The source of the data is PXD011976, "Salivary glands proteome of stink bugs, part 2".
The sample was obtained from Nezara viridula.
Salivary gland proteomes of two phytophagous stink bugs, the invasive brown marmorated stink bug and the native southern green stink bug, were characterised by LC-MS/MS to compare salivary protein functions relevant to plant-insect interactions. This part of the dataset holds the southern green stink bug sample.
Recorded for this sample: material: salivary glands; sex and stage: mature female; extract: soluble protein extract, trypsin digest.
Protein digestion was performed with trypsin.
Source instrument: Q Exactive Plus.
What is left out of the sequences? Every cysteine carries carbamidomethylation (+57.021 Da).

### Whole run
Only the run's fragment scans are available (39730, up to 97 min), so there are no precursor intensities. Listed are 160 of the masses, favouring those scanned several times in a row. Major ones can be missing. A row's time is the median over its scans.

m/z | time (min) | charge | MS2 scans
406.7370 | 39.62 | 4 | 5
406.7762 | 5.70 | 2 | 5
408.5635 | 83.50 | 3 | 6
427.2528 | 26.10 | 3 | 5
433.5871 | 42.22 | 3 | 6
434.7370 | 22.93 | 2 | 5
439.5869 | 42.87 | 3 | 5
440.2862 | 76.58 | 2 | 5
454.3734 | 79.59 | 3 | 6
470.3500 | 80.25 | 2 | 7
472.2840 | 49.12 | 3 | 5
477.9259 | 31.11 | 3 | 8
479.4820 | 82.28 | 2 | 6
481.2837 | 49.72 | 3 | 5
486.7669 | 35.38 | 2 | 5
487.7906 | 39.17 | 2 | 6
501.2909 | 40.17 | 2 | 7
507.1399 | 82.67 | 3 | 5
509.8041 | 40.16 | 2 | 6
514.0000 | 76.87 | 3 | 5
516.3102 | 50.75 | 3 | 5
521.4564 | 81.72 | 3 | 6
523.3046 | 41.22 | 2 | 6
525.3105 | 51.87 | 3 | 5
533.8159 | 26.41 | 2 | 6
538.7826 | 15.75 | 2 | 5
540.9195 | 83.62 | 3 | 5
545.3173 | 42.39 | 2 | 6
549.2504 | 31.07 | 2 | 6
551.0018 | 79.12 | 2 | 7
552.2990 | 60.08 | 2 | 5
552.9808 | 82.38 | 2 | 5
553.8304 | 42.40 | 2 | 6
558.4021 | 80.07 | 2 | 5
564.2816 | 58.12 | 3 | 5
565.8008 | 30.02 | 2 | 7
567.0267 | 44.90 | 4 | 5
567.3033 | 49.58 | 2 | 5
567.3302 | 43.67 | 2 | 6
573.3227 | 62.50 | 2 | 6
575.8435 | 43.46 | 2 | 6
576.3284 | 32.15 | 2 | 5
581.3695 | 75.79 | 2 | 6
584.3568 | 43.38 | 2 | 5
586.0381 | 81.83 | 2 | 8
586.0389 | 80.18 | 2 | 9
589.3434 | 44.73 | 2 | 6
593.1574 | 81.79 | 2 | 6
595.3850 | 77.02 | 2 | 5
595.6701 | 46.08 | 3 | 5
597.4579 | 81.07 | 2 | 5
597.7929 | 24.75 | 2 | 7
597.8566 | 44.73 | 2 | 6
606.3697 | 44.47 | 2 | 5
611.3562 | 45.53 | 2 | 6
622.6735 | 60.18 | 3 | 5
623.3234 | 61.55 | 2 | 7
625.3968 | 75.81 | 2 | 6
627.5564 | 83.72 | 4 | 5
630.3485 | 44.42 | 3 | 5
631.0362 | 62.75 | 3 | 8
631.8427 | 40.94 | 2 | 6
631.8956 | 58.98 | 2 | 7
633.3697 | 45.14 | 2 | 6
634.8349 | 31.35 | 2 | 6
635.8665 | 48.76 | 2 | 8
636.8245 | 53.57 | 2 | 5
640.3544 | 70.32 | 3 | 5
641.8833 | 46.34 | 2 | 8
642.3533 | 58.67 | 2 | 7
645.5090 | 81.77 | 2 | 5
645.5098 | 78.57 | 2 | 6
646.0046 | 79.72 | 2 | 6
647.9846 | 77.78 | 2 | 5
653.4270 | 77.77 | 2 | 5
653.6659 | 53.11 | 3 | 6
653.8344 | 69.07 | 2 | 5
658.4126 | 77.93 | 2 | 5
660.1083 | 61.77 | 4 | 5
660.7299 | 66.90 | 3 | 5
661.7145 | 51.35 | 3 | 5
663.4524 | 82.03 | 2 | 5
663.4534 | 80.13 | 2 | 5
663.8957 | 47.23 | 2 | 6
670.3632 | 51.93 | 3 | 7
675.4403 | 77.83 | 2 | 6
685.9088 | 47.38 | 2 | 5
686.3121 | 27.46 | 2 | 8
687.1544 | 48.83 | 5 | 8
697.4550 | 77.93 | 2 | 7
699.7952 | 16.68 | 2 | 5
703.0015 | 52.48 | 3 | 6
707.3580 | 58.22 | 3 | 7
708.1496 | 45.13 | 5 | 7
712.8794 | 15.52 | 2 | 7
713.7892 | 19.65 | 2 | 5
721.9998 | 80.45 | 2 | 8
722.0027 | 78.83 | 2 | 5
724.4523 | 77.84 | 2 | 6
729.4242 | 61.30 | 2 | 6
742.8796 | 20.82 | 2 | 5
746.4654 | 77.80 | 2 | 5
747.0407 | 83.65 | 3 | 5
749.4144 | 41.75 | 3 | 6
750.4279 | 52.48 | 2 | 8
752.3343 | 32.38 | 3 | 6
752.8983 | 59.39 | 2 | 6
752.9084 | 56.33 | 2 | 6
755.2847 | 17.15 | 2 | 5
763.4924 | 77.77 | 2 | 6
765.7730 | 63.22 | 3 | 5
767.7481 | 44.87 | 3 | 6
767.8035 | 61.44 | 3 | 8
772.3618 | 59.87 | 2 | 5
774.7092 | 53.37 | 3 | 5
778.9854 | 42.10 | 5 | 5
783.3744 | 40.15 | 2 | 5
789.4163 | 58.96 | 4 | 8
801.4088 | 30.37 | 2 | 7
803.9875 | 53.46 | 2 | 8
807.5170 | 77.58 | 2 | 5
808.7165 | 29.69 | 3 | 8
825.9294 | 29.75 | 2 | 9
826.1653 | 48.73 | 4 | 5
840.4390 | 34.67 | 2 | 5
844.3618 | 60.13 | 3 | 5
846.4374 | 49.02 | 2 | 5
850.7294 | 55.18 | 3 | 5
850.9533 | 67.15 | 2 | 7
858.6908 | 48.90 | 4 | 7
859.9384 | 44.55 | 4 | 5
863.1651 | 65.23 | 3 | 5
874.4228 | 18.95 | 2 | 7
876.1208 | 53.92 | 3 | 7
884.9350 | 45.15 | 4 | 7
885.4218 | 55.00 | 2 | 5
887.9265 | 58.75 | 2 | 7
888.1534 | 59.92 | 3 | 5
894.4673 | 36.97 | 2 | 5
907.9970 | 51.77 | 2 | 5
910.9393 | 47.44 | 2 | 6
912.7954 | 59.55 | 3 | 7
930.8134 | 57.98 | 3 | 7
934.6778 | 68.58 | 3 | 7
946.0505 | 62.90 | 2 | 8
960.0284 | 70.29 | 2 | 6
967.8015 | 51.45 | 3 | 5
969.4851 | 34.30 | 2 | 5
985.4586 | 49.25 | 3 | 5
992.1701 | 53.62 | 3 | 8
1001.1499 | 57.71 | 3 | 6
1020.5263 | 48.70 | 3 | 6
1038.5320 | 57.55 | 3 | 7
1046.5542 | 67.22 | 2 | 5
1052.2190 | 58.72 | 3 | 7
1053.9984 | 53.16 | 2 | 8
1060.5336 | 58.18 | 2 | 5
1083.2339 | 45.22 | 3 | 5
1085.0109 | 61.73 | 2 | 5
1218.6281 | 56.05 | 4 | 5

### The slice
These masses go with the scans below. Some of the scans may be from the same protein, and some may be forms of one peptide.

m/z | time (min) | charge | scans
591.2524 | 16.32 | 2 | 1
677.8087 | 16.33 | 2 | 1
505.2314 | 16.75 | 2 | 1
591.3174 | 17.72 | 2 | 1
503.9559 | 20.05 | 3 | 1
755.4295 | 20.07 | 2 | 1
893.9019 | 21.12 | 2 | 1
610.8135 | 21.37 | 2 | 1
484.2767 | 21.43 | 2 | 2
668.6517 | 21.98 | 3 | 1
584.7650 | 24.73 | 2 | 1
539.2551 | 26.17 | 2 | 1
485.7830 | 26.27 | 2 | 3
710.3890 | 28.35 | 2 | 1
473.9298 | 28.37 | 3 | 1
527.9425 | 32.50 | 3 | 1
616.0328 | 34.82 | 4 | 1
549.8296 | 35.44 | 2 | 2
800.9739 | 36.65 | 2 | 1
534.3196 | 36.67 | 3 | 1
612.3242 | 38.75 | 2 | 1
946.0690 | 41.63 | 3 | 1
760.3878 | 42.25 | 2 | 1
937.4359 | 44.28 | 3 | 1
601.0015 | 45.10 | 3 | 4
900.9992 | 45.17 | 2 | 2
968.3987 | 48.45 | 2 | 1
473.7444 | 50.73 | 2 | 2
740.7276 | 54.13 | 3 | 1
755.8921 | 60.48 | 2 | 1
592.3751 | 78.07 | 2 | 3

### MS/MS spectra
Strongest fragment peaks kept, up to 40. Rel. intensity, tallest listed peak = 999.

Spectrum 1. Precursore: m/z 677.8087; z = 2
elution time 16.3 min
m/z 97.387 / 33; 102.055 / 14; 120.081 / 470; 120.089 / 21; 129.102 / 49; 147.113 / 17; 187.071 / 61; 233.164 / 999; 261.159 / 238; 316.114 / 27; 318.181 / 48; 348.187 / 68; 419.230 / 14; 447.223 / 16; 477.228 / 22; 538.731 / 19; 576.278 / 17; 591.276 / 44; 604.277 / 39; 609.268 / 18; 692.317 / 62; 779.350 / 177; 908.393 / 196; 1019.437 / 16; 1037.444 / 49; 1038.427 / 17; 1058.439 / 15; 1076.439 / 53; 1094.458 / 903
Suggested sequence: FIGEESTNESNK, 99%
Source protein: Inositol-1-monophosphatase (NEZAVI_LOCUS1607, A0A9P0EAL7)
Peak assignments: 102.055 = Imm-E; 120.081 = Imm-F; 129.102 = y1-H2O; 147.113 = y1; 187.071 = internal-GE; 233.164 = a2; 261.159 = b2; 316.114 = internal-GEE; 318.181 = b3; 348.187 = y3; 419.230 = a4; 447.223 = b4; 477.228 = y4; 538.731 = y10-H2O²⁺; 591.276 = y5; 604.277 = y11²⁺; 692.317 = y6; 779.350 = y7; 908.393 = y8; 1019.437 = y9-H2O; 1037.444 = y9; 1076.439 = b10-H2O; 1094.458 = b10

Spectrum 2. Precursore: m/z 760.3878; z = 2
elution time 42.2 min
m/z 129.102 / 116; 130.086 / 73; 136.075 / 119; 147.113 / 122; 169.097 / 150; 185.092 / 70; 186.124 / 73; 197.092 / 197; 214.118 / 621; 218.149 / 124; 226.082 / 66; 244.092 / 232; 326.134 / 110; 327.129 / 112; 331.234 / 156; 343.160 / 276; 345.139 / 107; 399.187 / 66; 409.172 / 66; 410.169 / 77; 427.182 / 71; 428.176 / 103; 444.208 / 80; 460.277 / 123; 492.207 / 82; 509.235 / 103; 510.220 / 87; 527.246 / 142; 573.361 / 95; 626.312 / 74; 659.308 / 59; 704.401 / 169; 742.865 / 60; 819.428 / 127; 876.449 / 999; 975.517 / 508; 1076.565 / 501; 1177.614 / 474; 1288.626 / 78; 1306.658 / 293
Suggested sequence: VNETTVGDMLELAK, 99%
Source protein: 26S proteasome non-ATPase regulatory subunit 14 (NEZAVI_LOCUS11913, A0A9P0MQA8)
Peak assignments: 129.102 = y1-H2O; 130.086 = y1-NH3; 147.113 = y1; 186.124 = a2; 197.092 = b2-NH3; 214.118 = b2; 218.149 = y2; 226.082 = internal-NE-H2O; 244.092 = internal-NE; 326.134 = b3-NH3; 327.129 = internal-NET-H2O; 331.234 = y3; 343.160 = b3; 345.139 = internal-NET; 427.182 = b4-NH3; 444.208 = b4; 460.277 = y4; 527.246 = b5-H2O; 573.361 = y5; 626.312 = b6-H2O; 704.401 = y6; 819.428 = y7; 876.449 = y8; 975.517 = y9; 1076.565 = y10; 1177.614 = y11; 1306.658 = y12

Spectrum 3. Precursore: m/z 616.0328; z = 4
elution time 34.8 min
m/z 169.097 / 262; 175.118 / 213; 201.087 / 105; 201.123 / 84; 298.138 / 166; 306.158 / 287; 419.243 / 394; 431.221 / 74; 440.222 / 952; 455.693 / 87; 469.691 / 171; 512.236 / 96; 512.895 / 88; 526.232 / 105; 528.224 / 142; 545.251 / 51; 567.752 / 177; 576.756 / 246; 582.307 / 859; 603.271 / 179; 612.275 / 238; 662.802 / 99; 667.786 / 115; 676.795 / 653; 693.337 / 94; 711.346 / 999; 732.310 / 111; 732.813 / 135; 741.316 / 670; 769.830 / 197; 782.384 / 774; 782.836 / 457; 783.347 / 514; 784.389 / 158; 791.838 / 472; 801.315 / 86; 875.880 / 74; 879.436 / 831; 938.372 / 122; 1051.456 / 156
Suggested sequence: FDQHSGEHLTAEETPAEYLMR, 99%
Source protein: ATP-binding cassette sub-family F member 1 (NEZAVI_LOCUS10041, A0A9P0MQE3)
Peak assignments: 169.097 = internal-PA; 175.118 = y1; 201.087 = internal-AE; 298.138 = internal-PAE; 306.158 = y2; 419.243 = y3; 431.221 = y7-H2O²⁺; 440.222 = y7²⁺; 469.691 = b8²⁺; 526.232 = b9²⁺; 528.224 = b4; 567.752 = b10-H2O²⁺; 576.756 = b10²⁺; 582.307 = y4; 603.271 = b11-H2O²⁺; 612.275 = b11²⁺; 667.786 = b12-H2O²⁺; 676.795 = b12²⁺; 693.337 = y5-H2O; 711.346 = y5; 732.310 = b13-H2O²⁺; 732.813 = b13-H2O²⁺ isotope; 741.316 = b13²⁺; 782.384 = y6; 782.836 = b14-H2O²⁺; 791.838 = b14²⁺; 801.315 = b7; 875.880 = b16²⁺; 879.436 = y7; 938.372 = b8; 1051.456 = b9

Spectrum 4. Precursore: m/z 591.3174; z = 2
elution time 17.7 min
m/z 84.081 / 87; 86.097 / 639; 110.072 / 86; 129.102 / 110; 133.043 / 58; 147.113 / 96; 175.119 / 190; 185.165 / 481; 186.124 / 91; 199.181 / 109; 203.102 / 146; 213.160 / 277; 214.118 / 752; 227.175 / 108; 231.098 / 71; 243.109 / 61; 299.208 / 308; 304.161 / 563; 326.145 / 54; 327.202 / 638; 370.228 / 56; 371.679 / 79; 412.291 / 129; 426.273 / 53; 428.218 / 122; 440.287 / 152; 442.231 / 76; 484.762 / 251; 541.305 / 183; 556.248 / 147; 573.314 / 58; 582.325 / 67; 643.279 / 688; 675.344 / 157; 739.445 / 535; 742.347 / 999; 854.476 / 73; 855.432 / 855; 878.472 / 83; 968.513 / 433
Suggested sequence: GGVIIVSHDER, 80%; or GGVILVSHDER, 20%
Source protein: ATP-binding cassette sub-family F member 1 (NEZAVI_LOCUS10041, A0A9P0MQE3)
Peak assignments for the first candidate: 86.097 = Imm-L/I; 110.072 = Imm-H; 175.119 = y1; 185.165 = internal-VI-CO; 186.124 = a3; 199.181 = internal-II-CO; 213.160 = internal-VI; 214.118 = b3; 227.175 = internal-II; 299.208 = a4; 304.161 = y2; 327.202 = b4; 371.679 = y6²⁺; 412.291 = a5; 428.218 = y7²⁺; 440.287 = b5; 484.762 = y8²⁺; 556.248 = y4; 643.279 = y5; 742.347 = y6; 855.432 = y7; 878.472 = b9; 968.513 = y8

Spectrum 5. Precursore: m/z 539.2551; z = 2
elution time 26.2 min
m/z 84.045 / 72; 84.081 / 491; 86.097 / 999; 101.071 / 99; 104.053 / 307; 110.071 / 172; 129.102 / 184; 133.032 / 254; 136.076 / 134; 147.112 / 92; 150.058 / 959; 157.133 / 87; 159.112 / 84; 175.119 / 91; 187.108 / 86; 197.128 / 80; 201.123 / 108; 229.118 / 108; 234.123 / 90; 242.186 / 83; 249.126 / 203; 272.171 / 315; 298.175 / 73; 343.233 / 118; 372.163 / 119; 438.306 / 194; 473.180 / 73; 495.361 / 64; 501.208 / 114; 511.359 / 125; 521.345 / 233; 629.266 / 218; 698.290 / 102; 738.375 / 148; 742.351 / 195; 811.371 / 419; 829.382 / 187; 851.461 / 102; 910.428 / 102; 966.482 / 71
Suggested sequence: AYHEQLSVM, 99%
Source protein: Tubulin alpha chain (NEZAVI_LOCUS4969, A0A9P0H216)
Peak assignments: 84.045 = Imm-E-H2O; 86.097 = Imm-L/I; 101.071 = Imm-Q; 104.053 = Imm-M; 110.071 = Imm-H; 136.076 = Imm-Y; 150.058 = y1; 159.112 = internal-SV-CO; 187.108 = internal-SV; 201.123 = internal-LS; 249.126 = y2; 372.163 = b3; 501.208 = b4; 629.266 = b5; 742.351 = b6; 811.371 = b7-H2O; 829.382 = b7

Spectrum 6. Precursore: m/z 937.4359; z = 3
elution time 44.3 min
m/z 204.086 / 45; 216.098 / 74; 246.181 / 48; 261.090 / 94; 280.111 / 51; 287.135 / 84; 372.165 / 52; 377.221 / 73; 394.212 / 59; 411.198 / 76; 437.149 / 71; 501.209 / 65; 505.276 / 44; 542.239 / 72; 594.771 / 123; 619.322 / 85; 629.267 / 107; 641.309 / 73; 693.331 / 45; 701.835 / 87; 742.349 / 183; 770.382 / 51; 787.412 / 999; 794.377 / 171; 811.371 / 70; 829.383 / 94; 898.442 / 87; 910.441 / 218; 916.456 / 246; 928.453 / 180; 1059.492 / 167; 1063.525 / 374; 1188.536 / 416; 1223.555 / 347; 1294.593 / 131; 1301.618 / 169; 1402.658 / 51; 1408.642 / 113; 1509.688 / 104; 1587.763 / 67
Against scan 5, the neutral mass is about 1732.79 Da heavier. Recurring here: that scan's b3, b4, b5, b6 and b7.
Suggested sequence: AYHEQLSVMEITNACFEPANQMVK, 99%
Source protein: Tubulin alpha chain (NEZAVI_LOCUS4969, A0A9P0H216)
Peak assignments: 216.098 = internal-TN; 246.181 = y2; 261.090 = internal-ME; 287.135 = internal-TNA; 372.165 = b3; 377.221 = y3; 394.212 = y7²⁺; 411.198 = internal-PANQ; 437.149 = internal-CFE; 501.209 = b4; 505.276 = y4; 542.239 = internal-PANQM; 594.771 = b10²⁺; 619.322 = y5; 629.267 = b5; 641.309 = internal-PANQMV; 693.331 = b12-NH3²⁺; 701.835 = b12²⁺; 742.349 = b6; 770.382 = y7-NH3; 787.412 = y7; 794.377 = b14²⁺; 811.371 = b7-H2O; 829.383 = b7; 898.442 = y8-H2O; 910.441 = b8-H2O; 916.456 = y8; 928.453 = b8; 1059.492 = b9; 1063.525 = y9; 1188.536 = b10; 1223.555 = y10; 1294.593 = y11; 1301.618 = b11; 1402.658 = b12; 1408.642 = y12; 1509.688 = y13; 1587.763 = b14

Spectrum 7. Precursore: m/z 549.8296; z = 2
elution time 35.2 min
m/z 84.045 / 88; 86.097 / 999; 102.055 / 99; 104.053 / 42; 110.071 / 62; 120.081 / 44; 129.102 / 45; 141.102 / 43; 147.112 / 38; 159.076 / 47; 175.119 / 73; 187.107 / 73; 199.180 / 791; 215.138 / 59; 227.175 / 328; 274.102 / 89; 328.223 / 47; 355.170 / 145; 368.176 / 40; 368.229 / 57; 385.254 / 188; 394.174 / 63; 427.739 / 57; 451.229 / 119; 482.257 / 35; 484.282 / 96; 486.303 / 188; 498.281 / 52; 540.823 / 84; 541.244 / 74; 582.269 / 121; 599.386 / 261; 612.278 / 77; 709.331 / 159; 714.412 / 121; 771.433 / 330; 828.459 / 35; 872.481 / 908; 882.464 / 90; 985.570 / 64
Suggested sequence: LLTGDLTPLR, 99%
Source protein: ATP-binding cassette sub-family F member 1 (NEZAVI_LOCUS10041, A0A9P0MQE3)
Peak assignments: 86.097 = Imm-L/I; 159.076 = internal-TG; 175.119 = y1; 199.180 = a2; 215.138 = internal-LT; 227.175 = b2; 274.102 = internal-TGD; 328.223 = b3; 368.229 = y3-NH3; 385.254 = y3; 427.739 = y8-H2O²⁺; 482.257 = b5-H2O; 484.282 = y9-H2O²⁺; 486.303 = y4; 540.823 = prec-H2O²⁺; 599.386 = y5; 771.433 = y7; 872.481 = y8; 985.570 = y9
Probable co-eluting peptide: DVVHMPMEPAFCSK (3+), giving 147.112 = y1; 394.174 = y3; 451.229 = b4; 541.244 = y4; 582.269 = b5; 612.278 = y5; 709.331 = y6

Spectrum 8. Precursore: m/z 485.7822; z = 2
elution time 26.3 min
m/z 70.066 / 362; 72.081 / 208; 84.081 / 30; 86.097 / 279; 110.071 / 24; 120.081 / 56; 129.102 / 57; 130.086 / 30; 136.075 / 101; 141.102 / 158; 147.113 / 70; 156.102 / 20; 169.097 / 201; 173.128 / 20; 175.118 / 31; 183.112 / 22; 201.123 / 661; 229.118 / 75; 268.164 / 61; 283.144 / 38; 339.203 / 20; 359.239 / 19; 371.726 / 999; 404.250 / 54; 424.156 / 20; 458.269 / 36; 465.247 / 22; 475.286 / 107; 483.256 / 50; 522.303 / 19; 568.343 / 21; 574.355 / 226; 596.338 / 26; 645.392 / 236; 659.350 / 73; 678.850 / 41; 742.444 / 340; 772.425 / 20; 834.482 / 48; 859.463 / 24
Suggested sequence: DIPAVASGIK, 99%
Source protein: ATP synthase subunit g (NEZAVI_LOCUS15401, A0A9P0MWM5)
Peak assignments: 70.066 = Imm-P; 72.081 = Imm-V; 84.081 = Imm-K-NH3; 86.097 = Imm-L/I; 129.102 = y1-H2O; 130.086 = y1-NH3; 141.102 = internal-PA-CO; 147.113 = y1; 169.097 = internal-PA; 201.123 = a2; 229.118 = b2; 268.164 = internal-PAV; 339.203 = internal-PAVA; 371.726 = y8²⁺; 404.250 = y4; 475.286 = y5; 483.256 = internal-PAVASG; 574.355 = y6; 645.392 = y7; 742.444 = y8

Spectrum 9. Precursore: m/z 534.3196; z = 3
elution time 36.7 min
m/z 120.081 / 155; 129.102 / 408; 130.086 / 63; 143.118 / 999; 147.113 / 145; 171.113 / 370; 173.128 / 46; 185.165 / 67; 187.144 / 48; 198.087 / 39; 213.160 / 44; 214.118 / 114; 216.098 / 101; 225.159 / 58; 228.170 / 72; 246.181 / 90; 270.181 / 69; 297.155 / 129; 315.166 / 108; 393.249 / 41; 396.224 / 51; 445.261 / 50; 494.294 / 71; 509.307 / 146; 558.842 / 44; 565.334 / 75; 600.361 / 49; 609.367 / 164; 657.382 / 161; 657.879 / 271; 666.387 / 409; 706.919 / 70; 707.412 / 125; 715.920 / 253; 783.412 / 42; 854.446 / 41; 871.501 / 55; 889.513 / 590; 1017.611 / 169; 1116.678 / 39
Suggested sequence: GIVNTVKPNLATFVK, 99%
Source protein: ATP synthase subunit g (NEZAVI_LOCUS15401, A0A9P0MWM5)
Peak assignments: 120.081 = Imm-F; 129.102 = y1-H2O; 130.086 = y1-NH3; 143.118 = a2; 147.113 = y1; 171.113 = b2; 185.165 = internal-IV-CO; 198.087 = internal-NT-H2O; 213.160 = internal-IV; 214.118 = internal-VN; 216.098 = internal-NT; 228.170 = y2-H2O; 246.181 = y2; 270.181 = b3; 297.155 = internal-VNT-H2O; 315.166 = internal-VNT; 393.249 = y3; 396.224 = internal-PNLA; 445.261 = y8²⁺; 494.294 = y4; 509.307 = y9²⁺; 558.842 = y10²⁺; 565.334 = y5; 600.361 = y11-H2O²⁺; 609.367 = y11²⁺; 657.382 = y12-H2O²⁺; 657.879 = y12-NH3²⁺; 666.387 = y12²⁺; 706.919 = y13-H2O²⁺; 707.412 = y13-NH3²⁺; 715.920 = y13²⁺; 871.501 = y8-H2O; 889.513 = y8; 1017.611 = y9; 1116.678 = y10

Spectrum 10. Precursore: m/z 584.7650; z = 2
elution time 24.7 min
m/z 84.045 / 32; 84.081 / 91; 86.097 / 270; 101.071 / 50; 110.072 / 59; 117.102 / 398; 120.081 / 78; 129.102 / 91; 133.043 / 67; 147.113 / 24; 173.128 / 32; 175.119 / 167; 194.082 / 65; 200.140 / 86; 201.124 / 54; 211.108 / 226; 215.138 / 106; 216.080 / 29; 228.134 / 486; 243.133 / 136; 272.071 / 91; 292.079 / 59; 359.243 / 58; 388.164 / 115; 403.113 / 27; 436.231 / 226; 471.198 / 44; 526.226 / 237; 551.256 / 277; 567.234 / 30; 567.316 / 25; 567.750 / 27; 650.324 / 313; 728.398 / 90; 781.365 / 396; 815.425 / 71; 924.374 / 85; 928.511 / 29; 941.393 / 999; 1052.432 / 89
Suggested sequence: VQCMVDNFR, 99%
Source protein: Inositol-1-monophosphatase (NEZAVI_LOCUS1607, A0A9P0EAL7)
Peak assignments: 84.045 = Imm-Q-NH3; 101.071 = Imm-Q; 120.081 = Imm-F; 133.043 = Imm-C(cam); 175.119 = y1; 200.140 = a2; 211.108 = b2-NH3; 228.134 = b2; 292.079 = internal-CM; 388.164 = b3; 436.231 = y3; 471.198 = y7²⁺; 526.226 = y8-H2O²⁺; 551.256 = y4; 650.324 = y5; 781.365 = y6; 924.374 = y7-NH3; 941.393 = y7; 1052.432 = y8-NH3

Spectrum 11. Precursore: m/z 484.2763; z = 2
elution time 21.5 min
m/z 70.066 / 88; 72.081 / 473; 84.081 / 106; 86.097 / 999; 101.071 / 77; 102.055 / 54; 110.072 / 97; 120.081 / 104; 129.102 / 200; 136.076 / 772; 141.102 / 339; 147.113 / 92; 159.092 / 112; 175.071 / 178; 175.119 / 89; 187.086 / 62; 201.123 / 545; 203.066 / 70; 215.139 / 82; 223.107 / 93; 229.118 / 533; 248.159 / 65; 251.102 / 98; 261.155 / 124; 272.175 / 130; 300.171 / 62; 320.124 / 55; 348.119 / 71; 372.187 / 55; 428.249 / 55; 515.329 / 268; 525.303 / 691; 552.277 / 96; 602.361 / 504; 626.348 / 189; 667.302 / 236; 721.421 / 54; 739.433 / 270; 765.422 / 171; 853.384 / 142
Suggested sequence: VELTPPSPK, 99%
Source protein: ATP synthase subunit g (NEZAVI_LOCUS15401, A0A9P0MWM5)
Peak assignments: 70.066 = Imm-P; 72.081 = Imm-V; 84.081 = Imm-K-NH3; 86.097 = Imm-L/I; 102.055 = Imm-E; 129.102 = y1-H2O; 147.113 = y1; 201.123 = a2; 215.139 = internal-LT; 229.118 = b2; 428.249 = y4; 525.303 = y5; 626.348 = y6; 721.421 = y7-H2O; 739.433 = y7

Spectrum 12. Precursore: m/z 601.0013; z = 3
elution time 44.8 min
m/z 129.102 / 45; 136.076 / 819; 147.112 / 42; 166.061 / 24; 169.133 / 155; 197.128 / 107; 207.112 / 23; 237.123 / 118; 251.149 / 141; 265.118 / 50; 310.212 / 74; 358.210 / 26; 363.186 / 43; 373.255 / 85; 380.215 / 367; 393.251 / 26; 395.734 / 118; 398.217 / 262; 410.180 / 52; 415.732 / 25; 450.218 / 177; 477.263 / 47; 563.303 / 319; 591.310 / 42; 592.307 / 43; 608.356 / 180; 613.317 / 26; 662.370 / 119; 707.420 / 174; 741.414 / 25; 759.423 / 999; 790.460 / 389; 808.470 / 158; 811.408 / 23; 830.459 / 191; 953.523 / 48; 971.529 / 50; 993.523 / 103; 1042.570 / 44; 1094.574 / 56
Suggested sequence: IHFPLVTYAPVISSEK, 99%
Source protein: a variant or close relative of Tubulin alpha chain (NEZAVI_LOCUS4969, A0A9P0H216)
Peak assignments: 129.102 = y1-H2O; 136.076 = Imm-Y; 147.112 = y1; 169.133 = internal-PV-CO; 197.128 = internal-PV; 237.123 = internal-TY-CO; 251.149 = b2; 265.118 = internal-TY; 310.212 = internal-PLV; 358.210 = internal-FPL; 363.186 = y3; 380.215 = y7²⁺; 395.734 = b7-H2O²⁺; 398.217 = b3; 415.732 = y8²⁺; 450.218 = y4; 477.263 = b4-H2O; 563.303 = y5; 608.356 = b5; 613.317 = internal-PVISSE; 662.370 = y6; 707.420 = b6; 741.414 = y7-H2O; 759.423 = y7; 790.460 = b7-H2O; 808.470 = b7; 830.459 = y8; 953.523 = b8-H2O; 971.529 = b8; 993.523 = y9; 1042.570 = b9; 1094.574 = y10

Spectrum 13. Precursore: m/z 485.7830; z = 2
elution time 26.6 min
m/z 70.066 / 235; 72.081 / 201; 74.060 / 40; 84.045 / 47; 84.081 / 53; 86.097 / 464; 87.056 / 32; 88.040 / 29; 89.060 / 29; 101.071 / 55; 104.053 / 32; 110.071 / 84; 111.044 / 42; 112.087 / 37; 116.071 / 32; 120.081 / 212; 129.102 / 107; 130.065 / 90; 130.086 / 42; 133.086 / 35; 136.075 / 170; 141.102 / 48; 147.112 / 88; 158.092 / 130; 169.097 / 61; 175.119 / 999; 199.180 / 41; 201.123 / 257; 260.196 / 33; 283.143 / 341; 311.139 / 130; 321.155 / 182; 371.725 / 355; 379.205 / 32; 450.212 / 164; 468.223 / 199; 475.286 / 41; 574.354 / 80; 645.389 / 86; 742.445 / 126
The same precursor as scan 8 and at about the same time. Recurring here: that scan's y1, y5, y6, y7, y8 and y8²⁺.
Suggested sequence: DIPAVASGIK, 99%
Source protein: ATP synthase subunit g (NEZAVI_LOCUS15401, A0A9P0MWM5)
Peak assignments: 70.066 = Imm-P; 72.081 = Imm-V; 84.081 = Imm-K-NH3; 86.097 = Imm-L/I; 88.040 = a1; 129.102 = y1-H2O; 130.086 = y1-NH3; 147.112 = y1; 201.123 = a2; 260.196 = y2; 371.725 = y8²⁺; 475.286 = y5; 574.354 = y6; 645.389 = y7; 742.445 = y8

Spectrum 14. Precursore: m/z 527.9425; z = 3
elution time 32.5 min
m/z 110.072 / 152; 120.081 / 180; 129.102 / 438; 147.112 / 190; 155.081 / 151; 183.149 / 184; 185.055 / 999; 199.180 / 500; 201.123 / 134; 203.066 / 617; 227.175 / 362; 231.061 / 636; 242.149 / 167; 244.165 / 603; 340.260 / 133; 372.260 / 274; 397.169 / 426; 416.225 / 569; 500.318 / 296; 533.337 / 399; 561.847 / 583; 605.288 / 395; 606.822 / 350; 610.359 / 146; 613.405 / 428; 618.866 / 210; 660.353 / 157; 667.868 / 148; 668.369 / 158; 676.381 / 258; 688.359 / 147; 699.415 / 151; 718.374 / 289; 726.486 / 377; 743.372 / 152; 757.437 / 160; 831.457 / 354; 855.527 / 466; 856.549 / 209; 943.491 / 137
Suggested sequence: DDDNGPIELLQKPK, 99%
Source protein: ATP-binding cassette sub-family F member 1 (NEZAVI_LOCUS10041, A0A9P0MQE3)
Peak assignments: 129.102 = y1-H2O; 147.112 = y1; 155.081 = internal-GP; 199.180 = internal-LL-CO; 203.066 = a2; 227.175 = internal-LL; 231.061 = b2; 242.149 = y4-NH3²⁺; 244.165 = y2; 372.260 = y3; 500.318 = y4; 533.337 = y9²⁺; 561.847 = y10²⁺; 610.359 = y11-NH3²⁺; 613.405 = y5; 618.866 = y11²⁺; 667.868 = y12-NH3²⁺; 668.369 = y12-NH3²⁺ isotope; 676.381 = y12²⁺; 726.486 = y6; 855.527 = y7

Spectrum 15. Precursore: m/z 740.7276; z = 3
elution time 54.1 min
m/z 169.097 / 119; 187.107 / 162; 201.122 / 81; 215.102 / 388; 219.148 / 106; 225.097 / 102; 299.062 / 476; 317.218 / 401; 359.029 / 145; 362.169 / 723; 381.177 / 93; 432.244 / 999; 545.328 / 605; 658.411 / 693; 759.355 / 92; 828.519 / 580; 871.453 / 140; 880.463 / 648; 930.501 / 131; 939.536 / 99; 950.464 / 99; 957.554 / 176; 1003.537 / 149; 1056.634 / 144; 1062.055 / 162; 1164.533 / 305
Suggested sequence: VDFVTETDKEVEGILIN[Deamidated]GLK, 99%
Source protein: Inositol-1-monophosphatase (NEZAVI_LOCUS1607, A0A9P0EAL7)
Peak assignments: 187.107 = a2; 201.122 = internal-VT; 215.102 = b2; 317.218 = y3; 362.169 = b3; 432.244 = y4; 545.328 = y5; 658.411 = y6; 828.519 = y8; 871.453 = y16-H2O²⁺; 880.463 = y16²⁺; 939.536 = y9-H2O; 957.554 = y9; 1003.537 = y18²⁺; 1056.634 = y10; 1164.533 = b10

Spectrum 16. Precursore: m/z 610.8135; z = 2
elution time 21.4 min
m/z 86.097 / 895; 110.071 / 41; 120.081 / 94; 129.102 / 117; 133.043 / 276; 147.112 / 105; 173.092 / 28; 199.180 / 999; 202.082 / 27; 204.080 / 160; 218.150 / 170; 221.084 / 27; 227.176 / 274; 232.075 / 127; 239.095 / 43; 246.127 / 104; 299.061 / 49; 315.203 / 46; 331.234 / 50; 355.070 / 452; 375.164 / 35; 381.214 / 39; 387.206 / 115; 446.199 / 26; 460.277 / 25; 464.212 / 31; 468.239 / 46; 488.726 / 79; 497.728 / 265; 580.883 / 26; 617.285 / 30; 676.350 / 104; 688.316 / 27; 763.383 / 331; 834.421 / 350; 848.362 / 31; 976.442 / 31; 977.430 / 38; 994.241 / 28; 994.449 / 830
Suggested sequence: LICASSEELAK, 99%
Source protein: Inositol-1-monophosphatase (NEZAVI_LOCUS1607, A0A9P0EAL7)
Peak assignments: 86.097 = Imm-L/I; 129.102 = y1-H2O; 133.043 = Imm-C(cam); 147.112 = y1; 199.180 = a2; 204.080 = internal-CA-CO; 218.150 = y2; 227.176 = b2; 232.075 = internal-CA; 331.234 = y3; 387.206 = b3; 460.277 = y4; 488.726 = y9-H2O²⁺; 497.728 = y9²⁺; 676.350 = y6; 763.383 = y7; 834.421 = y8; 976.442 = y9-H2O; 977.430 = y9-NH3; 994.449 = y9

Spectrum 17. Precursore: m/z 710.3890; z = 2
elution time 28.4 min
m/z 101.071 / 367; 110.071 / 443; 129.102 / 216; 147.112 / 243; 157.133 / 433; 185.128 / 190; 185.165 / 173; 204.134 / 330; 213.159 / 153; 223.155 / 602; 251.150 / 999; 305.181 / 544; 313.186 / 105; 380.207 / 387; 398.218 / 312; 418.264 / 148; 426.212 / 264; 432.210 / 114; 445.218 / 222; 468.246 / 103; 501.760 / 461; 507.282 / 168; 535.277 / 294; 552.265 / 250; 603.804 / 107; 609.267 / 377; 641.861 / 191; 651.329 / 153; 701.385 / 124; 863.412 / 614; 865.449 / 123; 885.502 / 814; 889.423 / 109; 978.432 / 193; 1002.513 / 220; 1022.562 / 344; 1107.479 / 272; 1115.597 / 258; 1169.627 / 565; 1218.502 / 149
Suggested sequence: HLFHPEQLITGK, 99%
Source protein: a variant or close relative of Tubulin alpha chain (NEZAVI_LOCUS4969, A0A9P0H216)
Peak assignments: 101.071 = Imm-Q; 110.071 = Imm-H; 129.102 = y1-H2O; 147.112 = y1; 204.134 = y2; 223.155 = a2; 251.150 = b2; 305.181 = y3; 380.207 = b3-H2O; 398.218 = b3; 418.264 = y4; 445.218 = b7²⁺; 468.246 = internal-PEQL; 501.760 = b8²⁺; 507.282 = a4; 535.277 = b4; 641.861 = y11²⁺; 701.385 = prec-H2O²⁺; 885.502 = y8; 889.423 = b7; 1002.513 = b8; 1022.562 = y9; 1115.597 = b9; 1169.627 = y10

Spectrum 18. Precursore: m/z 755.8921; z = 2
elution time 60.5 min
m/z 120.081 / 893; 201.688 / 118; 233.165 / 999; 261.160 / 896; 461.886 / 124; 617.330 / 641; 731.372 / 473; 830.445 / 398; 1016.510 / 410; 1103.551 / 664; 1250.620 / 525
Suggested sequence: LFFSWVNPLMEK, 99%
Source protein: ABC-type xenobiotic transporter (NEZAVI_LOCUS12650, A0A9P0HM10)
Peak assignments: 120.081 = Imm-F; 233.165 = a2; 261.160 = b2; 617.330 = y5; 731.372 = y6; 830.445 = y7; 1016.510 = y8; 1103.551 = y9; 1250.620 = y10

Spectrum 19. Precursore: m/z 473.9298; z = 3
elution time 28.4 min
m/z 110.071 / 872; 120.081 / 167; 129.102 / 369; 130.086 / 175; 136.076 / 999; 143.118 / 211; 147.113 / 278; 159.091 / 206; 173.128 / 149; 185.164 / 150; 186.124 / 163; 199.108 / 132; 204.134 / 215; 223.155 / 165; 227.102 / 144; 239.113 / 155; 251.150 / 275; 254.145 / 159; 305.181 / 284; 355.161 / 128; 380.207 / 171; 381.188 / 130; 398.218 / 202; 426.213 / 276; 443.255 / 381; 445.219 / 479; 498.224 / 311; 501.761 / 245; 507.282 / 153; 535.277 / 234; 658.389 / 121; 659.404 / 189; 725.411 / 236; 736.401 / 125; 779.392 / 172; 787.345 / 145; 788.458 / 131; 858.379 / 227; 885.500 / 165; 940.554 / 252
The same neutral mass as scan 17, at another charge and at about the same time. The peaks in common include that scan's b3, b4, b7²⁺, b8²⁺, y1, y2, y3 and y8.
Suggested sequence: HLFHPEQLITGK, 99%
Source protein: a variant or close relative of Tubulin alpha chain (NEZAVI_LOCUS4969, A0A9P0H216)
Peak assignments: 110.071 = Imm-H; 120.081 = Imm-F; 129.102 = y1-H2O; 130.086 = y1-NH3; 147.113 = y1; 186.124 = y2-H2O; 199.108 = internal-PE-CO; 204.134 = y2; 223.155 = a2; 227.102 = internal-PE; 251.150 = b2; 305.181 = y3; 355.161 = internal-PEQ; 380.207 = b3-H2O; 381.188 = b6²⁺; 398.218 = b3; 443.255 = y8²⁺; 445.219 = b7²⁺; 501.761 = b8²⁺; 507.282 = a4; 535.277 = b4; 659.404 = y6; 885.500 = y8

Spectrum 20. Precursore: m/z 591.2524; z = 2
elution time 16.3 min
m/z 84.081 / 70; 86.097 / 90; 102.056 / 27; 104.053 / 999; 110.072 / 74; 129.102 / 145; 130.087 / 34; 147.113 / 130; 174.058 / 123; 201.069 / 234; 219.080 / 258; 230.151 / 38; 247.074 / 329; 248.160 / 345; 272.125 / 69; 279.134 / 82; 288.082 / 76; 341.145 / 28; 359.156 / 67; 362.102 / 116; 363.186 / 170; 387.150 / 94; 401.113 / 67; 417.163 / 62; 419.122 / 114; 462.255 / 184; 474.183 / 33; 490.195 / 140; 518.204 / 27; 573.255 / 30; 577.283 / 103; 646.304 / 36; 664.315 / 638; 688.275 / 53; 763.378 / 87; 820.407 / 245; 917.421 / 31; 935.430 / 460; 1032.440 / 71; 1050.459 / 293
Suggested sequence: MDDGVSDVDTK, 99%
Source protein: ATP-binding cassette sub-family F member 1 (NEZAVI_LOCUS10041, A0A9P0MQE3)
Peak assignments: 84.081 = Imm-K-NH3; 104.053 = Imm-M; 129.102 = y1-H2O; 130.087 = y1-NH3; 147.113 = y1; 219.080 = a2; 230.151 = y2-H2O; 247.074 = b2; 248.160 = y2; 272.125 = internal-DGV; 288.082 = internal-DDG; 359.156 = internal-DGVS; 362.102 = b3; 363.186 = y3; 387.150 = internal-DDGV; 401.113 = b4-H2O; 417.163 = internal-SDVD; 419.122 = b4; 462.255 = y4; 577.283 = y5; 646.304 = y6-H2O; 664.315 = y6; 763.378 = y7; 820.407 = y8; 917.421 = y9-H2O; 935.430 = y9; 1032.440 = y10-H2O; 1050.459 = y10

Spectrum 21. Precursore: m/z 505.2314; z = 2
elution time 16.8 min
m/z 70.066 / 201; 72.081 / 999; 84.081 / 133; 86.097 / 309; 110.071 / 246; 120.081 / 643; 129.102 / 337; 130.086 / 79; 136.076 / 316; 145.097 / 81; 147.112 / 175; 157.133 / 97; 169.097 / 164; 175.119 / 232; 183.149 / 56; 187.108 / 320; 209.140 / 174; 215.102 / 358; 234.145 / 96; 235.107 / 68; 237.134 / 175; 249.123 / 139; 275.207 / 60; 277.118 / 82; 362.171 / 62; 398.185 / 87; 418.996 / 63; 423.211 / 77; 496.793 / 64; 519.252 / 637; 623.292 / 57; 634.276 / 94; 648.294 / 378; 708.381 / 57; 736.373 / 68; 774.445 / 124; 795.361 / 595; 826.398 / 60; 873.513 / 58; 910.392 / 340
Suggested sequence: VDFESQER, 99%
Source protein: ATP-binding cassette sub-family F member 1 (NEZAVI_LOCUS10041, A0A9P0MQE3)
Peak assignments: 72.081 = Imm-V; 120.081 = Imm-F; 175.119 = y1; 187.108 = a2; 215.102 = b2; 249.123 = internal-FE-CO; 277.118 = internal-FE; 362.171 = b3; 398.185 = y6²⁺; 519.252 = y4; 648.294 = y5; 795.361 = y6; 910.392 = y7

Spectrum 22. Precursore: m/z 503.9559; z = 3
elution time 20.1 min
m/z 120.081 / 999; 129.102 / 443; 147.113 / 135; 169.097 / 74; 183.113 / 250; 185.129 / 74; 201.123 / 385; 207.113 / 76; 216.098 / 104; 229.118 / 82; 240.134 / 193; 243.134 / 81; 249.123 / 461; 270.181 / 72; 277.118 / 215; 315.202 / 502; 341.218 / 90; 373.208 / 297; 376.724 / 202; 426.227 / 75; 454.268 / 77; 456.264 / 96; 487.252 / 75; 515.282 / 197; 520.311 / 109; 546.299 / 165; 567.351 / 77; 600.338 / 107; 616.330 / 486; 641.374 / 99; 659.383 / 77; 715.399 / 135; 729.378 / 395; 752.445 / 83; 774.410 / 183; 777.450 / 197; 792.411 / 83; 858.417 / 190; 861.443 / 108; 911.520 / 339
Suggested sequence: EVIEKPVVTAEPAK, 99%
Source protein: ATP-binding cassette sub-family F member 1 (NEZAVI_LOCUS10041, A0A9P0MQE3)
Peak assignments: 129.102 = y1-H2O; 147.113 = y1; 201.123 = a2; 229.118 = b2; 315.202 = y3; 454.268 = internal-EKPV; 456.264 = y9²⁺; 515.282 = y5; 520.311 = y10²⁺; 616.330 = y6; 641.374 = y12²⁺; 715.399 = y7; 777.450 = b7-H2O; 911.520 = y9

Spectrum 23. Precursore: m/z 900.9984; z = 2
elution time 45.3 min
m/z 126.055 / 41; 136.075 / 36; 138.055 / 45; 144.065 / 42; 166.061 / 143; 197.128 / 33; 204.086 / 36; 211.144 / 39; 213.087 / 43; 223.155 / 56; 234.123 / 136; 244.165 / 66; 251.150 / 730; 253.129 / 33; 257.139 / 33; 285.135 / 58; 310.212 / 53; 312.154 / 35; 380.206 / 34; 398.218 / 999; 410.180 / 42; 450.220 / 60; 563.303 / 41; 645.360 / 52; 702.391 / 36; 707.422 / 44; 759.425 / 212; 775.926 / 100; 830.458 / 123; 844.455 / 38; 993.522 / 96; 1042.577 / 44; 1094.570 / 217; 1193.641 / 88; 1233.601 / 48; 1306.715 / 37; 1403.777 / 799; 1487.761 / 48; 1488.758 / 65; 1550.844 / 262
The same neutral mass as scan 12, in a different charge state and at about the same time. The peaks in common include that scan's b6, b9, y4, y5, y7, y8, y9 and y10.
Suggested sequence: IHFPLVTYAPVISSEK, 99%
Source protein: a variant or close relative of Tubulin alpha chain (NEZAVI_LOCUS4969, A0A9P0H216)
Peak assignments: 136.075 = Imm-Y; 197.128 = internal-PV; 211.144 = internal-PL; 223.155 = a2; 251.150 = b2; 257.139 = internal-HF-CO; 285.135 = internal-HF; 310.212 = internal-PLV; 380.206 = b3-H2O; 398.218 = b3; 450.220 = y4; 563.303 = y5; 645.360 = internal-PLVTYA; 702.391 = y13²⁺; 707.422 = b6; 759.425 = y7; 775.926 = y14²⁺; 830.458 = y8; 844.455 = y15²⁺; 993.522 = y9; 1042.577 = b9; 1094.570 = y10; 1193.641 = y11; 1306.715 = y12; 1403.777 = y13; 1550.844 = y14

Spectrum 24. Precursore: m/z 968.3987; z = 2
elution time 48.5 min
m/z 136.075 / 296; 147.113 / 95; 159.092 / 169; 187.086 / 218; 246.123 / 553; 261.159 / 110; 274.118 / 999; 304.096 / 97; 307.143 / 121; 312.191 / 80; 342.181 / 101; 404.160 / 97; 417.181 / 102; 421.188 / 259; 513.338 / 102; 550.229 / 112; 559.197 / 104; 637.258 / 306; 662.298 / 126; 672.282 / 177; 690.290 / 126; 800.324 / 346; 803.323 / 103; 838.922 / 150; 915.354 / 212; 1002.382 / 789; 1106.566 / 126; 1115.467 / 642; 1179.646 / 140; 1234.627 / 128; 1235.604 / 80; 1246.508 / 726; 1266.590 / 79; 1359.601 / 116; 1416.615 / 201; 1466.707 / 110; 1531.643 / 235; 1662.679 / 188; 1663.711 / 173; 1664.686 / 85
Suggested sequence: SWMDGLMLSDYSENCK, 99%
Source protein: 26S proteasome non-ATPase regulatory subunit 14 (NEZAVI_LOCUS11913, A0A9P0MQA8)
Peak assignments: 136.075 = Imm-Y; 147.113 = y1; 159.092 = Imm-W; 246.123 = a2; 274.118 = b2; 304.096 = internal-MDG; 307.143 = y2; 404.160 = y3-NH3; 417.181 = internal-MDGL; 421.188 = y3; 550.229 = y4; 559.197 = b5-H2O; 637.258 = y5; 662.298 = a6; 672.282 = b6-H2O; 690.290 = b6; 800.324 = y6; 803.323 = b7-H2O; 915.354 = y7; 1002.382 = y8; 1115.467 = y9; 1246.508 = y10; 1359.601 = y11; 1416.615 = y12; 1531.643 = y13; 1662.679 = y14

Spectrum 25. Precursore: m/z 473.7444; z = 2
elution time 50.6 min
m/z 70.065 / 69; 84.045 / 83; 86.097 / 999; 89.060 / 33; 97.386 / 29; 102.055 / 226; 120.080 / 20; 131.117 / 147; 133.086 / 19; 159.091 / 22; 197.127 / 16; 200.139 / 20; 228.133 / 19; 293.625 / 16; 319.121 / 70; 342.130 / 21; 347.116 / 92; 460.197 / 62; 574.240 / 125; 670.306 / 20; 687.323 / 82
Suggested sequence: not identified

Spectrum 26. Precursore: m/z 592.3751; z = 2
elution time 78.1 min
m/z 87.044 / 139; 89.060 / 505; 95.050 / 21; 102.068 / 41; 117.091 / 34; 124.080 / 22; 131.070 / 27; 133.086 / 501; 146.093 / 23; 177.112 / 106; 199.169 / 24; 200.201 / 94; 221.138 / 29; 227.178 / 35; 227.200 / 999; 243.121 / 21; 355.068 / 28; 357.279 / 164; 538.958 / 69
Suggested sequence: unknown

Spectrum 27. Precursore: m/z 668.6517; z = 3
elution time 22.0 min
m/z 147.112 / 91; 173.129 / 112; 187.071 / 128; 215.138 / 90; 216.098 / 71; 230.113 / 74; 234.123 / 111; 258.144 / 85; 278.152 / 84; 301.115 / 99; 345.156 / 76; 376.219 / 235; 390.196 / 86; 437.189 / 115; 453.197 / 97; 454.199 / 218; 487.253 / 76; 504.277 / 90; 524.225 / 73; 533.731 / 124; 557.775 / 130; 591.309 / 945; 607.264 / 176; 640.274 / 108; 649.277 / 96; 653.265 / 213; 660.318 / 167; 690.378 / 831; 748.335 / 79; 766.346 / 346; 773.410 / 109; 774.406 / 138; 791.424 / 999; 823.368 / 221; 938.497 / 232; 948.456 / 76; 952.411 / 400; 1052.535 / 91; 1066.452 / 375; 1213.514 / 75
Suggested sequence: GGQGHSELGENFTVSQTQK, 99%
Source protein: ATP-binding cassette sub-family F member 1 (NEZAVI_LOCUS10041, A0A9P0MQE3)
Peak assignments: 147.112 = y1; 187.071 = internal-GE; 216.098 = internal-SQ; 230.113 = internal-QT; 258.144 = y2-NH3; 301.115 = internal-GEN; 376.219 = y3; 437.189 = b5; 487.253 = y4-NH3; 504.277 = y4; 524.225 = b6; 533.731 = b11²⁺; 591.309 = y5; 607.264 = b12²⁺; 649.277 = b13-NH3²⁺; 653.265 = b7; 690.378 = y6; 748.335 = b8-H2O; 766.346 = b8; 773.410 = y7-H2O; 791.424 = y7; 823.368 = b9; 938.497 = y8; 952.411 = b10; 1052.535 = y9; 1066.452 = b11; 1213.514 = b12

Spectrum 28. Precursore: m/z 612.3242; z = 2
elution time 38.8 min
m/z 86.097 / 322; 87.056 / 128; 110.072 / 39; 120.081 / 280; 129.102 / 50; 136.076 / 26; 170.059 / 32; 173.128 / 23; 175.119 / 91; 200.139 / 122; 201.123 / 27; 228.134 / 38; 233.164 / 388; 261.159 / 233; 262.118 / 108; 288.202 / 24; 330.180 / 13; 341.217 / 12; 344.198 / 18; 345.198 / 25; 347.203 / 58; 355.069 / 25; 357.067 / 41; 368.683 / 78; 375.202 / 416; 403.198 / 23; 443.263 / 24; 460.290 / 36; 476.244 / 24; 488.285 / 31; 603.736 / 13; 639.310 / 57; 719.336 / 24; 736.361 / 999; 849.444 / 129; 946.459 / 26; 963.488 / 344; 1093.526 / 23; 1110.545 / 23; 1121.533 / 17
Suggested sequence: LFNLPYETAR, 99%
Source protein: ATP-binding cassette sub-family F member 1 (NEZAVI_LOCUS10041, A0A9P0MQE3)
Peak assignments: 86.097 = Imm-L/I; 87.056 = Imm-N; 120.081 = Imm-F; 136.076 = Imm-Y; 175.119 = y1; 200.139 = internal-NL-CO; 228.134 = internal-NL; 233.164 = a2; 261.159 = b2; 262.118 = internal-FN; 330.180 = y3-NH3; 347.203 = y3; 368.683 = y6²⁺; 375.202 = b3; 460.290 = a4; 476.244 = y4; 488.285 = b4; 639.310 = y5; 719.336 = y6-NH3; 736.361 = y6; 849.444 = y7; 946.459 = y8-NH3; 963.488 = y8; 1093.526 = y9-NH3

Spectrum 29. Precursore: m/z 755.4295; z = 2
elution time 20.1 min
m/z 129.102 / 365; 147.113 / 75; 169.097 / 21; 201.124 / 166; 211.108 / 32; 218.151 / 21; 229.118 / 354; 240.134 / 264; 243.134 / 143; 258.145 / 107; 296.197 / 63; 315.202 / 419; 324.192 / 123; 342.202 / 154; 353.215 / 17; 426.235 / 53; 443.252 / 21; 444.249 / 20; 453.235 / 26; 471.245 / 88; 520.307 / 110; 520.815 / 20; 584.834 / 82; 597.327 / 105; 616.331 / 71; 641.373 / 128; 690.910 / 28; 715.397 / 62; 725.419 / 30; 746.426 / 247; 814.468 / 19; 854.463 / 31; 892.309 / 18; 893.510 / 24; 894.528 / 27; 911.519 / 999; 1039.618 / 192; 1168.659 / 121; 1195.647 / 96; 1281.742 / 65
The same neutral mass as scan 22, in a different charge state and at about the same time. Shared peaks include that scan's b2, y1, y3, y6, y7, y9, y10²⁺ and y12²⁺.
Suggested sequence: EVIEKPVVTAEPAK, 99%
Source protein: ATP-binding cassette sub-family F member 1 (NEZAVI_LOCUS10041, A0A9P0MQE3)
Peak assignments: 129.102 = y1-H2O; 147.113 = y1; 169.097 = internal-PA; 201.124 = a2; 211.108 = b2-H2O; 218.151 = y2; 229.118 = b2; 240.134 = internal-EK-H2O; 243.134 = internal-IE; 258.145 = internal-EK; 296.197 = internal-PVV; 315.202 = y3; 324.192 = b3-H2O; 342.202 = b3; 426.235 = y4-H2O; 443.252 = a4; 444.249 = y4; 453.235 = b4-H2O; 471.245 = b4; 520.307 = y10²⁺; 584.834 = y11²⁺; 597.327 = internal-PVVTAE; 616.331 = y6; 641.373 = y12²⁺; 690.910 = y13²⁺; 715.397 = y7; 746.426 = prec-H2O²⁺; 814.468 = y8; 893.510 = y9-H2O; 894.528 = b8; 911.519 = y9; 1039.618 = y10; 1168.659 = y11; 1195.647 = b11; 1281.742 = y12

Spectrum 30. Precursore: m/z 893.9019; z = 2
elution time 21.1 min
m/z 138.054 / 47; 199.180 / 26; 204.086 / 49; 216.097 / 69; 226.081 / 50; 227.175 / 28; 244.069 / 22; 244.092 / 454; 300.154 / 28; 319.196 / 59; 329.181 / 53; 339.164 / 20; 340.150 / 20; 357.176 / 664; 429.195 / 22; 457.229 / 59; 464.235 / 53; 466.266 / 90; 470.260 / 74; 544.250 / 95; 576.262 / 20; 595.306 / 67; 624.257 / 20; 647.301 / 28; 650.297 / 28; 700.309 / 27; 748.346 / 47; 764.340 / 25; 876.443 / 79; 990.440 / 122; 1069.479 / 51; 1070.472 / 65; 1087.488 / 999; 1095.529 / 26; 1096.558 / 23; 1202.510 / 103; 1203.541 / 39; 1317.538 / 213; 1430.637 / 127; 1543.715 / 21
Suggested sequence: NELIDDPPENGETESK, 99%
Source protein: ATP-binding cassette sub-family F member 1 (NEZAVI_LOCUS10041, A0A9P0MQE3)
Peak assignments: 199.180 = internal-LI-CO; 216.097 = a2; 226.081 = b2-H2O; 227.175 = internal-LI; 244.092 = b2; 329.181 = a3; 339.164 = b3-H2O; 340.150 = b3-NH3; 357.176 = b3; 457.229 = internal-LIDD; 464.235 = y4; 470.260 = b4; 544.250 = y10²⁺; 624.257 = internal-PPENGE; 650.297 = y6; 700.309 = b6; 764.340 = y7; 990.440 = y9; 1069.479 = y10-H2O; 1070.472 = y10-NH3; 1087.488 = y10; 1202.510 = y11; 1317.538 = y12; 1430.637 = y13; 1543.715 = y14

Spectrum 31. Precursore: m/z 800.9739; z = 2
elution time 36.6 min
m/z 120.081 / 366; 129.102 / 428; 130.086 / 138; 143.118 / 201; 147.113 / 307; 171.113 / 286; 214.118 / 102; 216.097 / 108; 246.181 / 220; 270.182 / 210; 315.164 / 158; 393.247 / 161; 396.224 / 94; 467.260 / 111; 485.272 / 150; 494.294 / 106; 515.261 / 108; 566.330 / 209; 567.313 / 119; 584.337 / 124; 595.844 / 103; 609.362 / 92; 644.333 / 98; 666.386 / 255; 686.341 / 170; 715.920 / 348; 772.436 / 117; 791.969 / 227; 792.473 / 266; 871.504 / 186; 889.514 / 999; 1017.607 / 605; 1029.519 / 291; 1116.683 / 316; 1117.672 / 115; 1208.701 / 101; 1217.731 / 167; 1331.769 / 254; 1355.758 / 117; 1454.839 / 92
Same neutral mass as scan 9, at another charge and at about the same time. Shared peaks include scan 9's y3, y4, y8, y9, y10, y11²⁺, y12²⁺ and y13²⁺.
Suggested sequence: GIVNTVKPNLATFVK, 99%
Source protein: ATP synthase subunit g (NEZAVI_LOCUS15401, A0A9P0MWM5)
Peak assignments: 120.081 = Imm-F; 129.102 = y1-H2O; 130.086 = y1-NH3; 143.118 = a2; 147.113 = y1; 171.113 = b2; 214.118 = internal-VN; 216.097 = internal-NT; 246.181 = y2; 270.182 = b3; 315.164 = internal-VNT; 393.247 = y3; 396.224 = internal-PNLA; 467.260 = b5-H2O; 485.272 = b5; 494.294 = y4; 566.330 = b6-H2O; 567.313 = b6-NH3; 584.337 = b6; 595.844 = b12-H2O²⁺; 609.362 = y11²⁺; 666.386 = y12²⁺; 715.920 = y13²⁺; 791.969 = prec-H2O²⁺; 792.473 = y7; 871.504 = y8-H2O; 889.514 = y8; 1017.607 = y9; 1116.683 = y10; 1208.701 = b12; 1217.731 = y11; 1331.769 = y12; 1355.758 = b13; 1454.839 = b14

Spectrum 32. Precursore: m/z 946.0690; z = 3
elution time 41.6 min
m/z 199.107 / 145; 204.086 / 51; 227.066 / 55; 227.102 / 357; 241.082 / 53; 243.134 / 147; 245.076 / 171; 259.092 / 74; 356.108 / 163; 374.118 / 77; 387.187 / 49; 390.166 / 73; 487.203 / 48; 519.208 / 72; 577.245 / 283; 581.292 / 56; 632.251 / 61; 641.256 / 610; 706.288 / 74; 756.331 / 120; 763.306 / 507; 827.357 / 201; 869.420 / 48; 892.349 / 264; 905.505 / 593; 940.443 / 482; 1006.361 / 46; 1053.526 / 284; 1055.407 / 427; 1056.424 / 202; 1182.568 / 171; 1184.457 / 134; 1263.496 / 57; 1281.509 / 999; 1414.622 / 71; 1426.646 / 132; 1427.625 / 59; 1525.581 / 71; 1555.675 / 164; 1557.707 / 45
Suggested sequence: APSPVEMDILEEDEPEYEGEGDEEK, 99%
Source protein: ATP-binding cassette sub-family F member 1 (NEZAVI_LOCUS10041, A0A9P0MQE3)
Peak assignments: 199.107 = internal-EP-CO; 227.066 = internal-ED-H2O; 227.102 = internal-EP; 241.082 = internal-EE-H2O; 243.134 = internal-LE; 245.076 = internal-ED; 259.092 = internal-EE; 356.108 = internal-EED-H2O; 374.118 = internal-EED; 387.187 = y3-H2O; 390.166 = internal-PEY; 487.203 = internal-LEED; 519.208 = y9-H2O²⁺; 577.245 = y5; 581.292 = b6; 632.251 = y11-H2O²⁺; 641.256 = y11²⁺; 706.288 = y6; 763.306 = y7; 827.357 = b8; 892.349 = y8; 940.443 = b9; 1053.526 = b10; 1055.407 = y9; 1182.568 = b11; 1184.457 = y10; 1263.496 = y11-H2O; 1281.509 = y11; 1426.646 = b13; 1525.581 = y13; 1555.675 = b14

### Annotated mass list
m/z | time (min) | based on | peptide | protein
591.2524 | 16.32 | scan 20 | MDDGVSDVDTK | ATP-binding cassette sub-family F member 1 (A0A9P0MQE3)
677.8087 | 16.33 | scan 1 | FIGEESTNESNK | Inositol-1-monophosphatase (A0A9P0EAL7)
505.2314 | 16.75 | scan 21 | VDFESQER | ATP-binding cassette sub-family F member 1 (A0A9P0MQE3)
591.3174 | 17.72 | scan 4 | GGVIIVSHDER (I or L uncertain) | ATP-binding cassette sub-family F member 1 (A0A9P0MQE3)
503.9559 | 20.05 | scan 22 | EVIEKPVVTAEPAK | ATP-binding cassette sub-family F member 1 (A0A9P0MQE3)
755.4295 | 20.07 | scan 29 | EVIEKPVVTAEPAK | ATP-binding cassette sub-family F member 1 (A0A9P0MQE3)
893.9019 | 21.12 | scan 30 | NELIDDPPENGETESK | ATP-binding cassette sub-family F member 1 (A0A9P0MQE3)
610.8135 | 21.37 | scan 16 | LICASSEELAK | Inositol-1-monophosphatase (A0A9P0EAL7)
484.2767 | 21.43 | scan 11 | VELTPPSPK | ATP synthase subunit g (A0A9P0MWM5)
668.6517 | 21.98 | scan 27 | GGQGHSELGENFTVSQTQK | ATP-binding cassette sub-family F member 1 (A0A9P0MQE3)
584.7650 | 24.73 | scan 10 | VQCMVDNFR | Inositol-1-monophosphatase (A0A9P0EAL7)
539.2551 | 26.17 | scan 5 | AYHEQLSVM | Tubulin alpha chain (A0A9P0H216)
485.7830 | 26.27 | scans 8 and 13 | DIPAVASGIK | ATP synthase subunit g (A0A9P0MWM5)
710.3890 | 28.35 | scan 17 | HLFHPEQLITGK | a variant or close relative of Tubulin alpha chain (A0A9P0H216)
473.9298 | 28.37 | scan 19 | HLFHPEQLITGK | a variant or close relative of Tubulin alpha chain (A0A9P0H216)
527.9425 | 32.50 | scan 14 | DDDNGPIELLQKPK | ATP-binding cassette sub-family F member 1 (A0A9P0MQE3)
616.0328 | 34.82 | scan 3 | FDQHSGEHLTAEETPAEYLMR | ATP-binding cassette sub-family F member 1 (A0A9P0MQE3)
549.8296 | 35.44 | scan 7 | LLTGDLTPLR | ATP-binding cassette sub-family F member 1 (A0A9P0MQE3)
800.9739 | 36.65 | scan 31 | GIVNTVKPNLATFVK | ATP synthase subunit g (A0A9P0MWM5)
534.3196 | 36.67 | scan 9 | GIVNTVKPNLATFVK | ATP synthase subunit g (A0A9P0MWM5)
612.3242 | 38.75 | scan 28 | LFNLPYETAR | ATP-binding cassette sub-family F member 1 (A0A9P0MQE3)
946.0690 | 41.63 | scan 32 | APSPVEMDILEEDEPEYEGEGDEEK | ATP-binding cassette sub-family F member 1 (A0A9P0MQE3)
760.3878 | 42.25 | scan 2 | VNETTVGDMLELAK | 26S proteasome non-ATPase regulatory subunit 14 (A0A9P0MQA8)
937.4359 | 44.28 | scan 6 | AYHEQLSVMEITNACFEPANQMVK | Tubulin alpha chain (A0A9P0H216)
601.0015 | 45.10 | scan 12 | IHFPLVTYAPVISSEK | a variant or close relative of Tubulin alpha chain (A0A9P0H216)
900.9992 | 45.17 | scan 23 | IHFPLVTYAPVISSEK | a variant or close relative of Tubulin alpha chain (A0A9P0H216)
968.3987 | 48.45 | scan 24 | SWMDGLMLSDYSENCK | 26S proteasome non-ATPase regulatory subunit 14 (A0A9P0MQA8)
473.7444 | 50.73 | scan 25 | unknown | -
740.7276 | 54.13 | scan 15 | VDFVTETDKEVEGILIN[Deamidated]GLK | Inositol-1-monophosphatase (A0A9P0EAL7)
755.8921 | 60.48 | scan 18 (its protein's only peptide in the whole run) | LFFSWVNPLMEK | ABC-type xenobiotic transporter (A0A9P0HM10) (rests on one peptide)
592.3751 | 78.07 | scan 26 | probably a PEG-type polymer or detergent, one of a series with steps of C2H4O | -

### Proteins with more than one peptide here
- Scans 1, 10, 15 and 16: 4 peptides of Inositol-1-monophosphatase (NEZAVI_LOCUS1607, A0A9P0EAL7). These scans cover residues 40-59, 67-78, 172-180 and 249-259 of its 275 residues.
- Scans 2 and 24: 2 peptides of 26S proteasome non-ATPase regulatory subunit 14 (NEZAVI_LOCUS11913, A0A9P0MQA8). These scans cover residues 225-254 of its 311 residues.
- Scans 3, 4, 7, 14, 20, 21, 22, 27, 28, 29, 30 and 32: 11 peptides of ATP-binding cassette sub-family F member 1 (NEZAVI_LOCUS10041, A0A9P0MQE3). These scans cover residues 289-315, 380-418, 445-463, 574-581, 764-777, 841-850, 864-894 and 961-971 of its 1023 residues.
- Scans 5, 6, 12, 17, 19 and 23: 4 peptides of Tubulin alpha chain (NEZAVI_LOCUS4969, A0A9P0H216) or of its close relatives.
- Scans 8, 9, 11, 13 and 31: 3 peptides of ATP synthase subunit g (NEZAVI_LOCUS15401, A0A9P0MWM5). These scans cover residues 7-21 and 25-43 of its 94 residues.